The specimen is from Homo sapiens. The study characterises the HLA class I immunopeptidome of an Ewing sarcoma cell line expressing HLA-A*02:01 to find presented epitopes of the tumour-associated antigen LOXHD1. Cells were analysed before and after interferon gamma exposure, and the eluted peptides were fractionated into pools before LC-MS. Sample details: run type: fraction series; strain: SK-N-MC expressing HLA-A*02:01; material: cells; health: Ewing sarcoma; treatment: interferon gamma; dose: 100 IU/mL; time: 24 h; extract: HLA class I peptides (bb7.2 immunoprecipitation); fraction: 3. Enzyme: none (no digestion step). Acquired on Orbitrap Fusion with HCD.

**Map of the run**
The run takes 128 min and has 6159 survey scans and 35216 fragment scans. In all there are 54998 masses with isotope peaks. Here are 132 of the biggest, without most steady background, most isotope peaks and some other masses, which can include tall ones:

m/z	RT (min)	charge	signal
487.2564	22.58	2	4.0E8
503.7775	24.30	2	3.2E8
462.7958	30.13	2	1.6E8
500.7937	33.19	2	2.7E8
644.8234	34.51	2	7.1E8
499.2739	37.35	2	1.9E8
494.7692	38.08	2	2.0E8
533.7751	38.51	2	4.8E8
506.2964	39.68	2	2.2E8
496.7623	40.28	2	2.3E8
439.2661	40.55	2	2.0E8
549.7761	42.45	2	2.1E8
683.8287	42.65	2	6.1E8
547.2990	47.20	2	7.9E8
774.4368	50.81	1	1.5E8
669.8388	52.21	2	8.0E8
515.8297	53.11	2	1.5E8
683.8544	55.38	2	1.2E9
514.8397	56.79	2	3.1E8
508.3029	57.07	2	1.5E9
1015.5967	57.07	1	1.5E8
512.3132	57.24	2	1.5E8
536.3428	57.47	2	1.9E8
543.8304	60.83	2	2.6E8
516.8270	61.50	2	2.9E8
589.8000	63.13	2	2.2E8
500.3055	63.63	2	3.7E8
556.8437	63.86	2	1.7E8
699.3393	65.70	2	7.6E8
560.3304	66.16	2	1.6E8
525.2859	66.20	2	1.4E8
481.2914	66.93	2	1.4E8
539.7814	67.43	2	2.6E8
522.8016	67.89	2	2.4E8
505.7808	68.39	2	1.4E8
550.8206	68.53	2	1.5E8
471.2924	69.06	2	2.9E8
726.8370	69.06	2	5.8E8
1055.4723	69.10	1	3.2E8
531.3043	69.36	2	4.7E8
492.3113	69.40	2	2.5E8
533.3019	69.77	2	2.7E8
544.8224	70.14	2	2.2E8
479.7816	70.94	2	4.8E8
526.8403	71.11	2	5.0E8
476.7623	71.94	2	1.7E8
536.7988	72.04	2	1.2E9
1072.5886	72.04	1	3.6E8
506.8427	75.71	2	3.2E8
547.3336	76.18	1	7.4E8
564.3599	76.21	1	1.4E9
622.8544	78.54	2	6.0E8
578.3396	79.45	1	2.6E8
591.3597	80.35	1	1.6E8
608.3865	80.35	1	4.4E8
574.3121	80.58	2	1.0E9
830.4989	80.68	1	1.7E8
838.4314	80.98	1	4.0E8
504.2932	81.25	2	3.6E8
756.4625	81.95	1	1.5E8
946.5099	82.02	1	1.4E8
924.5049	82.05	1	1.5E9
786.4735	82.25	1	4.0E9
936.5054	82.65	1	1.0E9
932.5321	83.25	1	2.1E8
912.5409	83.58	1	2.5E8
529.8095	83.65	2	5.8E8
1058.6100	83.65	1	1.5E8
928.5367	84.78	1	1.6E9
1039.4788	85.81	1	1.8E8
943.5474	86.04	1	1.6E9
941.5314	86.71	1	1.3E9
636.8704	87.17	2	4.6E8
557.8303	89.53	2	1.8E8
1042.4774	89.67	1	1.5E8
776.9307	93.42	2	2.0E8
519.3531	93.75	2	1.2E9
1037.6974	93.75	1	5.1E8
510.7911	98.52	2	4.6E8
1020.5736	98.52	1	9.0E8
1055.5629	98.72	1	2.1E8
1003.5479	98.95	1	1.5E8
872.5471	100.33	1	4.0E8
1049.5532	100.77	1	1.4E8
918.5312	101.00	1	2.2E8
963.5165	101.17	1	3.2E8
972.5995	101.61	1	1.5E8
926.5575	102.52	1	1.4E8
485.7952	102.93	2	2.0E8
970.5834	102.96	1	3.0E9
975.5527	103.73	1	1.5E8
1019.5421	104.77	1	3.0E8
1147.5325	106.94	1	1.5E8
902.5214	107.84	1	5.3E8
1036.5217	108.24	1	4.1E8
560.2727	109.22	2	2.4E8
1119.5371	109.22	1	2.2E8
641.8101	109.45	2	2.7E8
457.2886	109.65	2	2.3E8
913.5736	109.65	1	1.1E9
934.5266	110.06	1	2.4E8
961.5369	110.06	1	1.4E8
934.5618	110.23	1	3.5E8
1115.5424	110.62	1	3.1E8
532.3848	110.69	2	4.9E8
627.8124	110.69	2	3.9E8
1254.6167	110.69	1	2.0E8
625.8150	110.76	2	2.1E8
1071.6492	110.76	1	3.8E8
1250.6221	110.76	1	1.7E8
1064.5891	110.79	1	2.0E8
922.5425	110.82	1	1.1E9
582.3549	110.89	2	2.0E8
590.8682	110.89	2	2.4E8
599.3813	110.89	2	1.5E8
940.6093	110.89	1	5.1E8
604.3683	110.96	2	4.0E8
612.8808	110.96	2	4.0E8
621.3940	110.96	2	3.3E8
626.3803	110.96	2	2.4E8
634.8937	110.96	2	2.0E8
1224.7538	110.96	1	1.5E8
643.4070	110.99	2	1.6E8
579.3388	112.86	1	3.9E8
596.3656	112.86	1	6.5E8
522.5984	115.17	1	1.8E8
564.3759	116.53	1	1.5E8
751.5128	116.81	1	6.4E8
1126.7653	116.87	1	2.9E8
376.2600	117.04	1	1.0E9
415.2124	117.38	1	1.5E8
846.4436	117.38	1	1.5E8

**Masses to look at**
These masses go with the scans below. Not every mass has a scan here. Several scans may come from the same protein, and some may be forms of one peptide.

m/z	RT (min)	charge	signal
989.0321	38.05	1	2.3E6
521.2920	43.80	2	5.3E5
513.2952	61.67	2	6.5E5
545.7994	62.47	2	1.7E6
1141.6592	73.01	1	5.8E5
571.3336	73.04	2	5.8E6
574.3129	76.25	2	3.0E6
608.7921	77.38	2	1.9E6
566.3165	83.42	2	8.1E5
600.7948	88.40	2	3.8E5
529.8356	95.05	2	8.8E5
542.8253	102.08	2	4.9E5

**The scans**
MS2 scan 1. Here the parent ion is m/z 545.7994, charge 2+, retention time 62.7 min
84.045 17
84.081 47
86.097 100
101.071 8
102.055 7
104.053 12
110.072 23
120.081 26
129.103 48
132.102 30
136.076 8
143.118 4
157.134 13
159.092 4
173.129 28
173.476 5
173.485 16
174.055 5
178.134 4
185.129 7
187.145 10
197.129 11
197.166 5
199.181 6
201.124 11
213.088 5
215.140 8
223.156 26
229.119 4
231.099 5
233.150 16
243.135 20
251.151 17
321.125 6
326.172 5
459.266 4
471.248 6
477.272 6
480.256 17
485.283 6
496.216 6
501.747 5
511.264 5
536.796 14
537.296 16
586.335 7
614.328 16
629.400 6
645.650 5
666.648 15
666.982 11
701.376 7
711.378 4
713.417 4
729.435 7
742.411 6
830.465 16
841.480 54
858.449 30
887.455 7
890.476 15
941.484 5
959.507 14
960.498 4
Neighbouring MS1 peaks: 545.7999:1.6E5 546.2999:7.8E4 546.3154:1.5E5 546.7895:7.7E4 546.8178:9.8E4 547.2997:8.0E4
Leading candidate: SLQREPFTI
Posterior probability: 0.99
Labelled peaks: y1+ 132.102, y2+ 233.150, y4+ 477.272, y7+ 890.476, b2+ 201.124, b4+ 485.283, b5+ 614.328, b6+ 711.378, b7+ 858.449, b8+ 959.507, b8++ 480.256, y2-H2O+ 215.140, y4-H2O+ 459.266, b8-H2O+ 941.484, b8-H2O++ 471.248, a2+ 173.129, a5+ 586.335, parent-H2O++ 536.796, internal QREP 511.264, immonium E-H2O 84.045, immonium L/I 86.097, immonium Q 101.071, immonium E 102.055, immonium F 120.081, parent-H2O++ iso1 537.296

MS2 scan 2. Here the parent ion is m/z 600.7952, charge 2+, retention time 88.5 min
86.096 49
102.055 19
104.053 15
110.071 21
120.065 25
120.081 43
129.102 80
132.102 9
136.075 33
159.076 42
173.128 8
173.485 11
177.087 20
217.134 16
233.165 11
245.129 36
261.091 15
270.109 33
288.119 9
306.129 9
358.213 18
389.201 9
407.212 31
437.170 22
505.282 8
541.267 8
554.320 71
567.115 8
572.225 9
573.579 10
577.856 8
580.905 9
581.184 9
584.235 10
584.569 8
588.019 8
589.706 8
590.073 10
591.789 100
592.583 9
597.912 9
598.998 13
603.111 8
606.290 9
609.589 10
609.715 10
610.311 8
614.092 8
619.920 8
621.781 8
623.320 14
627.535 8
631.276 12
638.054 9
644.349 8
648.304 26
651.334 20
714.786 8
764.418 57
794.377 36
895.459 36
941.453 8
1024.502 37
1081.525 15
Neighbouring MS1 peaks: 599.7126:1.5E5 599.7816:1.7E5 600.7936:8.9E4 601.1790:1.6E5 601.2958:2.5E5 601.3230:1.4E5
Leading candidate: KMFPFIMEGT
Posterior probability: 0.99
Labelled peaks: y1+ 120.065, y2+ 177.087, y3+ 306.129, y4+ 437.170, y7+ 794.377, y8+ 941.453, b3+ 407.212, b5+ 651.334, b6+ 764.418, b7+ 895.459, b8+ 1024.502, b9+ 1081.525, b9++ 541.267, y1-H2O+ 102.055, y2-H2O+ 159.076, y3-H2O+ 288.119, b3-H2O+ 389.201, parent-H2O++ 591.789, internal FP-CO 217.134, internal FP 245.129, internal ME 261.091, internal PFI 358.213, internal FPFI 505.282, immonium L/I 86.096, immonium M 104.053, immonium F 120.081

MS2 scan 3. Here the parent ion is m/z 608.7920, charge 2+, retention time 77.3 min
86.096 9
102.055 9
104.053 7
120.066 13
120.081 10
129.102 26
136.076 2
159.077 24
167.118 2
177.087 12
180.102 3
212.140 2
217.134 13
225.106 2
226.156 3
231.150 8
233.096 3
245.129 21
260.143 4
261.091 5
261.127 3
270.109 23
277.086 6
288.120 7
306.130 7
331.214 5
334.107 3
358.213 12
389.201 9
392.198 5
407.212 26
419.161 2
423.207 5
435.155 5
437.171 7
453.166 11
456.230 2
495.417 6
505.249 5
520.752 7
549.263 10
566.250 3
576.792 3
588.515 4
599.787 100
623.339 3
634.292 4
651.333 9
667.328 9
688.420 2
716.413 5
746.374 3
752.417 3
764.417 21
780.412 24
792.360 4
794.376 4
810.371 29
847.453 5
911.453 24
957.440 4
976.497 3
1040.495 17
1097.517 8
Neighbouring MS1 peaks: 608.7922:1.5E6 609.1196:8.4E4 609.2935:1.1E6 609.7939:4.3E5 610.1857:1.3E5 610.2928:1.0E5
Relative to scan 2, the neutral mass is about 15.99 Da heavier. Shared peaks include that scan's b3+, b5+, b6+, y1+, y2+ and y3+. Moved by the same mass, divided by the ion's charge: scan 2's b7+ to 911.453, b8+ to 1040.495, b9+ to 1097.517, b9++ to 549.263, y4+ to 453.166.
Leading candidate: KMFPFIM[Oxidation]EGT
Posterior probability: 0.99
Labelled peaks: y1+ 120.066, y2+ 177.087, y3+ 306.130, y4+ 453.166, y5+ 566.250, y7+ 810.371, y8+ 957.440, b2+ 260.143, b3+ 407.212, b5+ 651.333, b6+ 764.417, b7+ 911.453, b7++ 456.230, b8+ 1040.495, b8++ 520.752, b9+ 1097.517, b9++ 549.263, y1-H2O+ 102.055, y2-H2O+ 159.077, y3-H2O+ 288.120, y4-H2O+ 435.155, y7-CH4SO+ 746.374, y7-H2O+ 792.360, b3-H2O+ 389.201, b7-CH4SO+ 847.453, b8-CH4SO+ 976.497, a5+ 623.339, parent-CH4SO++ 576.792, parent-H2O++ 599.787, internal FP-CO 217.134, internal FP 245.129, internal IM[Oxidation] 261.127, internal M[Oxidation]E 277.086, internal M[Oxidation]EG 334.107, internal PFI 358.213, internal FPF 392.198, internal PFIM[Oxidation] 505.249, internal PFIM[Oxidation]E 634.292, immonium L/I 86.096, immonium M 104.053, immonium F 120.081

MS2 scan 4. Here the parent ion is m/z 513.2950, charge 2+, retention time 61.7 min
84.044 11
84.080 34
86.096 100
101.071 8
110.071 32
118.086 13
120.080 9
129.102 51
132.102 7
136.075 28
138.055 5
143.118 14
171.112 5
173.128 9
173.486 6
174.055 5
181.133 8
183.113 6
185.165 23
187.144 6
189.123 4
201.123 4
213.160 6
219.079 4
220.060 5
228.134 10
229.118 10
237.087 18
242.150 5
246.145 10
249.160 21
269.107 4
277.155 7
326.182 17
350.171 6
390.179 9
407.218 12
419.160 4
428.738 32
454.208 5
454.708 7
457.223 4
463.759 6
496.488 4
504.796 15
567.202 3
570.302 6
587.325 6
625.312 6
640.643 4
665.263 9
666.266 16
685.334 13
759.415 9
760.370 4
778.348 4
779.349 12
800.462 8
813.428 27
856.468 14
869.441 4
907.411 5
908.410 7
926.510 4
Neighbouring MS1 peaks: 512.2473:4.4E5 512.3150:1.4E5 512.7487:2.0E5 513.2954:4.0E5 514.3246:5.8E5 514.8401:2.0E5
Leading candidate: VLKDLMHGL
Posterior probability: 0.99
Labelled peaks: y1+ 132.102, y2+ 189.123, y3+ 326.182, y4+ 457.223, y4++ 229.118, y5+ 570.302, y6+ 685.334, y7+ 813.428, y7++ 407.218, y8+ 926.510, y8++ 463.759, b2+ 213.160, y2-H2O+ 171.112, a2+ 185.165, immonium K-NH3 84.080, immonium L/I 86.096, immonium H 110.071

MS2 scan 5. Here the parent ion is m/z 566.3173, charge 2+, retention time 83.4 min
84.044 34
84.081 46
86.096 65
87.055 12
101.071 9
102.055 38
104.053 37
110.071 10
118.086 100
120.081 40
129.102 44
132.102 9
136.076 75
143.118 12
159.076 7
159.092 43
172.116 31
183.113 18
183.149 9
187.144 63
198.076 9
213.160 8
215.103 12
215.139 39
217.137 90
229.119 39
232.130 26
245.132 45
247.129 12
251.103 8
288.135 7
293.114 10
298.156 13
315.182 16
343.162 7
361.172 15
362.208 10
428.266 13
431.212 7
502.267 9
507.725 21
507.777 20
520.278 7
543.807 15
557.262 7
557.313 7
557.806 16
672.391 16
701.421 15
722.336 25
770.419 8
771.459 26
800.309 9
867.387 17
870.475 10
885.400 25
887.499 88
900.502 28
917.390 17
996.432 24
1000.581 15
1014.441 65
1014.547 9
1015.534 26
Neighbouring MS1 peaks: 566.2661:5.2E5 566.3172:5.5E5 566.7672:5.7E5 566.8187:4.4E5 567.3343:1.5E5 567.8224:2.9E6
Leading candidate: MLWKLVENV
Posterior probability: 0.99
Labelled peaks: y1+ 118.086, y2+ 232.130, y3+ 361.172, y6+ 701.421, y7+ 887.499, y8+ 1000.581, b2+ 245.132, b3+ 431.212, b5+ 672.391, b6+ 771.459, b7+ 900.502, b8+ 1014.547, b8++ 507.777, y2-NH3+ 215.103, y3-H2O+ 343.162, y7-NH3+ 870.475, a2+ 217.137, parent-H2O++ 557.313, parent-NH3++ 557.806, internal LV 213.160, internal VE 229.119, internal WK 315.182, internal LWK 428.266, immonium E-H2O 84.044, immonium K-NH3 84.081, immonium L/I 86.096, immonium N 87.055, immonium E 102.055, immonium M 104.053, immonium W 159.092
Further peaks fit a co-eluting peptide: TLFSASDYEV, 2+, precursor 566.27. Ions: b2+ 215.139, y2+ 247.129, b3+ 362.208, b5+ 520.278, b7+ 722.336, b8+ 885.400, y8+ 917.390, b9+ 1014.441

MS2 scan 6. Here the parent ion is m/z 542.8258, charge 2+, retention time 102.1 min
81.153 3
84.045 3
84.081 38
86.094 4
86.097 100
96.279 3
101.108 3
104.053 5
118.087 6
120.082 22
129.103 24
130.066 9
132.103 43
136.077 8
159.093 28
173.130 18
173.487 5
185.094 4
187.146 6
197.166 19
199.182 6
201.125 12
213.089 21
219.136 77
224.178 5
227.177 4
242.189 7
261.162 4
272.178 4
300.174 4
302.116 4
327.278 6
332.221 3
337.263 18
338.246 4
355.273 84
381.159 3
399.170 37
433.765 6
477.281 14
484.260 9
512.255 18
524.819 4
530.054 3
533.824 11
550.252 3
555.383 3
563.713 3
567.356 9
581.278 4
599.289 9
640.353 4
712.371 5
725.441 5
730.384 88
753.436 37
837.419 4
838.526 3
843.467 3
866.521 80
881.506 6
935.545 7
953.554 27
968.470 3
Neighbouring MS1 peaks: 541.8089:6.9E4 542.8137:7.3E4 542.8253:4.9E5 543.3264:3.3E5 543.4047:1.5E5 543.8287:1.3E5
Leading candidate: KLIPDWLSL
Posterior probability: 0.99
Labelled peaks: y1+ 132.103, y2+ 219.136, y3+ 332.221, y6+ 730.384, y7+ 843.467, b2+ 242.189, b3+ 355.273, b5+ 567.356, b6+ 753.436, b7+ 866.521, b7++ 433.765, b8+ 953.554, b8++ 477.281, y2-H2O+ 201.125, y6-H2O+ 712.371, b2-H2O+ 224.178, b3-H2O+ 337.263, b3-NH3+ 338.246, b8-H2O+ 935.545, a1+ 101.108, a3+ 327.278, a6+ 725.441, a7+ 838.526, parent-H2O++ 533.824, internal PD-CO 185.094, internal LI-CO 199.182, internal PD 213.089, internal LI 227.177, internal WL-CO 272.178, internal WL 300.174, internal DW 302.116, internal PDW 399.170, internal IPDW 512.255, internal PDWLS 599.289, immonium K-NH3 84.081, immonium L/I 86.097, immonium W 159.093

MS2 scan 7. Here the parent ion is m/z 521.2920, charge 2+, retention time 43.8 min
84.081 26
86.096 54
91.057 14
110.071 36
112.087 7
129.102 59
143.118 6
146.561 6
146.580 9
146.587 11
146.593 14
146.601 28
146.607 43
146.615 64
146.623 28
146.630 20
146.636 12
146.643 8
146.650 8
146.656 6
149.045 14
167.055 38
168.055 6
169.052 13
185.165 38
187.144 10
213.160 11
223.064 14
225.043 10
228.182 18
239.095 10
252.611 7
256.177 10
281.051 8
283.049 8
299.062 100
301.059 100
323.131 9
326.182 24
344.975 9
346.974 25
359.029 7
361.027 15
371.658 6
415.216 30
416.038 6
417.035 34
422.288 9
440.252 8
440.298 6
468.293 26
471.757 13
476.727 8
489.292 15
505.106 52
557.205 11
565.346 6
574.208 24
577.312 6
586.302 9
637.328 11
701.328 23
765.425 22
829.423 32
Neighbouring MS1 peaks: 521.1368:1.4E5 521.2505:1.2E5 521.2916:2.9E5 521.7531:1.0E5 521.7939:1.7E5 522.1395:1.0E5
Compared with scan 4, the neutral mass is about 15.99 Da heavier. The peaks in common include that scan's b2+ and y3+. Shifted by that mass, divided by the ion's charge: scan 4's y5+ to 586.302, y6+ to 701.328, y7+ to 829.423, y7++ to 415.216, y8++ to 471.757.
Leading candidate: VLKDLM[Oxidation]HGL
Posterior probability: 0.99
Labelled peaks: y3+ 326.182, y5+ 586.302, y6+ 701.328, y7+ 829.423, y7++ 415.216, y8++ 471.757, b2+ 213.160, y6-CH4SO+ 637.328, y7-CH4SO+ 765.425, a2+ 185.165, parent-CH4SO++ 489.292, immonium K-NH3 84.081, immonium L/I 86.096, immonium H 110.071

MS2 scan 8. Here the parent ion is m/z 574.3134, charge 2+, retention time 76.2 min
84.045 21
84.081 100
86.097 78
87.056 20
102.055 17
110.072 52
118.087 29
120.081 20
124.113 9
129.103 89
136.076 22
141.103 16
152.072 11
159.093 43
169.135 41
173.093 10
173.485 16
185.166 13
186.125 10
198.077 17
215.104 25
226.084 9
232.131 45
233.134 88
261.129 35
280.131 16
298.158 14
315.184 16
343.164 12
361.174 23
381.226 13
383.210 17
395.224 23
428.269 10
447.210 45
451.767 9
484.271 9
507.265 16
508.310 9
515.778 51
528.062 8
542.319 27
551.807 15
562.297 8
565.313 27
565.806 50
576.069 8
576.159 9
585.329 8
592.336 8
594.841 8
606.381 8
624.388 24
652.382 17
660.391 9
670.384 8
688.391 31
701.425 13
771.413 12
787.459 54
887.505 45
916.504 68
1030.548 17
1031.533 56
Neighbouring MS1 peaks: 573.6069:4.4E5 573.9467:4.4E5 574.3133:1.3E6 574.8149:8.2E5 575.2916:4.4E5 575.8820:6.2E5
Against scan 5, this peptide measures about 15.99 Da heavier. Recurring here: that scan's y1+, y2+, y3+, y6+ and y7+. Moved by the same mass: scan 5's b2+ to 261.129, b3+ to 447.210, b5+ to 688.391, b6+ to 787.459, b7+ to 916.504.
Leading candidate: M[Oxidation]LWKLVENV
Posterior probability: 0.99
Labelled peaks: y1+ 118.087, y2+ 232.131, y3+ 361.174, y6+ 701.425, y7+ 887.505, b2+ 261.129, b3+ 447.210, b5+ 688.391, b6+ 787.459, b7+ 916.504, b8+ 1030.548, b8++ 515.778, y2-NH3+ 215.104, y3-H2O+ 343.164, b3-CH4SO+ 383.210, b5-CH4SO+ 624.388, b5-H2O+ 670.384, b8-NH3++ 507.265, a2+ 233.134, a5+ 660.391, parent-CH4SO++ 542.319, parent-H2O++ 565.313, parent-NH3++ 565.806, internal WK 315.184, internal LWK 428.269, immonium E-H2O 84.045, immonium K-NH3 84.081, immonium L/I 86.097, immonium N 87.056, immonium E 102.055, immonium W 159.093

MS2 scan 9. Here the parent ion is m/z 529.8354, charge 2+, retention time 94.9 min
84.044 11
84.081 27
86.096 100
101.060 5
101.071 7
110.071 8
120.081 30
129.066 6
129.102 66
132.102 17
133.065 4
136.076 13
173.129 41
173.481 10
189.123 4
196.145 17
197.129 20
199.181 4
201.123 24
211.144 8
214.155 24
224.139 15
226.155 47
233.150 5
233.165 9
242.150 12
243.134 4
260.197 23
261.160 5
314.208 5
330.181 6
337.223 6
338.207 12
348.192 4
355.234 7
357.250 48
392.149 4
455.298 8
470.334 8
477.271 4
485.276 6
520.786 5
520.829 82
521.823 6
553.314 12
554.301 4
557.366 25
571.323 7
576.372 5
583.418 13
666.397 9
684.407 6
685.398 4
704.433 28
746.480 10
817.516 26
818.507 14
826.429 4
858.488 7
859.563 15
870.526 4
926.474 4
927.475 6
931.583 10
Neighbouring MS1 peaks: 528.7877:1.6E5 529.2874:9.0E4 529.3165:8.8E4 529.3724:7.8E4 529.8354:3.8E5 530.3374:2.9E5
Leading candidate: QLLFSLPKL
Posterior probability: 0.99
Labelled peaks: y1+ 132.102, y2+ 260.197, y3+ 357.250, y4+ 470.334, y5+ 557.366, y6+ 704.433, y7+ 817.516, b2+ 242.150, b3+ 355.234, b2-H2O+ 224.139, b3-H2O+ 337.223, b3-NH3+ 338.207, b4-NH3+ 485.276, b5-H2O+ 571.323, b6-H2O+ 684.407, b6-NH3+ 685.398, a1+ 101.071, a2+ 214.155, parent-H2O++ 520.829, internal LP 211.144, internal PK 226.155, internal LF-CO 233.165, internal LF 261.160, internal LFS-H2O 330.181, internal LFS 348.192, immonium Q-NH3 84.044, immonium K-NH3 84.081, immonium L/I 86.096, immonium F 120.081
Further peaks fit a co-eluting peptide: SLLHMPFTI, 2+, precursor 529.79. Ions: b2+ 201.123, y2+ 233.150, b3+ 314.208, y4+ 477.271, b7+ 826.429, b8+ 927.475

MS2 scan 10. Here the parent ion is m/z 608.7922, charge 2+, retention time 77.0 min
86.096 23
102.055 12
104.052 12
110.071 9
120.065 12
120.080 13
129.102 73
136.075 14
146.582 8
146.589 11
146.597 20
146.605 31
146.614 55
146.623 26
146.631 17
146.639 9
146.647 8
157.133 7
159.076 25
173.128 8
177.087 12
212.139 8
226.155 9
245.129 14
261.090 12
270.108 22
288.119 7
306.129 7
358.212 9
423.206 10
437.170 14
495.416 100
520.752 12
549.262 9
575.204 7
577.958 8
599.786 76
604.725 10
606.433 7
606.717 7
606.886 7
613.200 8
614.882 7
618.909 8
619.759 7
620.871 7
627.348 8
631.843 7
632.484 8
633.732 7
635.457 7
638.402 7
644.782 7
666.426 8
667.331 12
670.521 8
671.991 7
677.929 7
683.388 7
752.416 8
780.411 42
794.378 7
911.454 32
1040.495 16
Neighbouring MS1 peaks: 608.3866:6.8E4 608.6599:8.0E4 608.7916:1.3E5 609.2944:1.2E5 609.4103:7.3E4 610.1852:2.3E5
Same precursor as scan 3 and at about the same time. A modification may sit on another residue here, which would move the fragments between the two sites. The peaks in common include scan 3's b7+, b8+, b8++, b9++, y1+, y2+ and y3+.
Leading candidate: KM[Oxidation]FPFIMEGT
Posterior probability: 0.99
Labelled peaks: y1+ 120.065, y2+ 177.087, y3+ 306.129, y4+ 437.170, y7+ 794.378, b3+ 423.206, b5+ 667.331, b6+ 780.411, b7+ 911.454, b8+ 1040.495, b8++ 520.752, b9++ 549.262, y1-H2O+ 102.055, y2-H2O+ 159.076, y3-H2O+ 288.119, b2-CH4SO+ 212.139, a6+ 752.416, parent-H2O++ 599.786, internal PFI 358.212, immonium L/I 86.096, immonium M 104.052, immonium F 120.080

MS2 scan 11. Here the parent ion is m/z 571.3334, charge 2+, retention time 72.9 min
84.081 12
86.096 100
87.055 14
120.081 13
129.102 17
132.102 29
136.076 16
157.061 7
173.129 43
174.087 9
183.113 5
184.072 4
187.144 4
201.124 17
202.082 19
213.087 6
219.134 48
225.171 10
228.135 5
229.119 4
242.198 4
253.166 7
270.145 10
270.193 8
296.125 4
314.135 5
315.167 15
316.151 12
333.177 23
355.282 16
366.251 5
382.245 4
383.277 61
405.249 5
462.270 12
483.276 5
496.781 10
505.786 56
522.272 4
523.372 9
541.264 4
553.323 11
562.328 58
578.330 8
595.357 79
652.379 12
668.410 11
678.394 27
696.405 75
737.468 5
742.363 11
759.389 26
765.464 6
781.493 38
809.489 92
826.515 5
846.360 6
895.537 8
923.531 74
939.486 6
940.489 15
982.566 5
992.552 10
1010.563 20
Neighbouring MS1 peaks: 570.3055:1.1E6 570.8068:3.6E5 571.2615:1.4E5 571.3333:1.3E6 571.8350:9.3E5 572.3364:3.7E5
Leading candidate: RLLPDTINSI
Posterior probability: 0.99
Labelled peaks: y1+ 132.102, y2+ 219.134, y3+ 333.177, y7+ 759.389, b2+ 270.193, b3+ 383.277, b5+ 595.357, b6+ 696.405, b7+ 809.489, b7++ 405.249, b8+ 923.531, b8++ 462.270, b9+ 1010.563, b9++ 505.786, y2-H2O+ 201.124, y3-H2O+ 315.167, y3-NH3+ 316.151, y7-NH3+ 742.363, b2-NH3+ 253.166, b3-NH3+ 366.251, b5-NH3+ 578.330, b6-H2O+ 678.394, b9-H2O+ 992.552, b9-H2O++ 496.781, a2+ 242.198, a3+ 355.282, a6+ 668.410, a7+ 781.493, a8+ 895.537, a9+ 982.566, parent-H2O++ 562.328, internal NS-CO 174.087, internal NS-H2O 184.072, internal NS 202.082, internal PD 213.087, internal IN 228.135, internal PDT-H2O 296.125, internal PDT 314.135, internal PDTIN 541.264, immonium L/I 86.096, immonium N 87.055

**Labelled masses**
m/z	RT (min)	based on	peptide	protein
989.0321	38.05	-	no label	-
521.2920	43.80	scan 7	VLKDLM[Oxidation]HGL	CKAP5
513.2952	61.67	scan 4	VLKDLMHGL	CKAP5
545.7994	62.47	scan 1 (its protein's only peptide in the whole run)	SLQREPFTI	DEK (rests on one peptide)
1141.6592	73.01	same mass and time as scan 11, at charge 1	RLLPDTINSI	CKAP5
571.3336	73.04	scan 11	RLLPDTINSI	CKAP5
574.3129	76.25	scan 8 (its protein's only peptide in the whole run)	M[Oxidation]LWKLVENV	TFAP2B (rests on one peptide)
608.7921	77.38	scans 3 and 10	KM[Oxidation]FPFIMEGT	CKAP5
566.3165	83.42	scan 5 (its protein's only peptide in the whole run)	MLWKLVENV	TFAP2B (rests on one peptide)
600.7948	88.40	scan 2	KMFPFIMEGT	CKAP5
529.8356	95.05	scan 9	QLLFSLPKL	CCNI
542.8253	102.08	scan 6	KLIPDWLSL	CCNI

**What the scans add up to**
- Scans 2, 3, 4, 7, 10 and 11: 3 peptides of Cytoskeleton-associated protein 5 (CKAP5, Q14008). These scans cover residues 1324-1333, 1638-1646 and 1718-1727 of its 2032 residues.
- Scans 6 and 9: 2 peptides of Cyclin-I (CCNI, Q14094). These scans cover residues 164-172 and 213-221 of its 377 residues.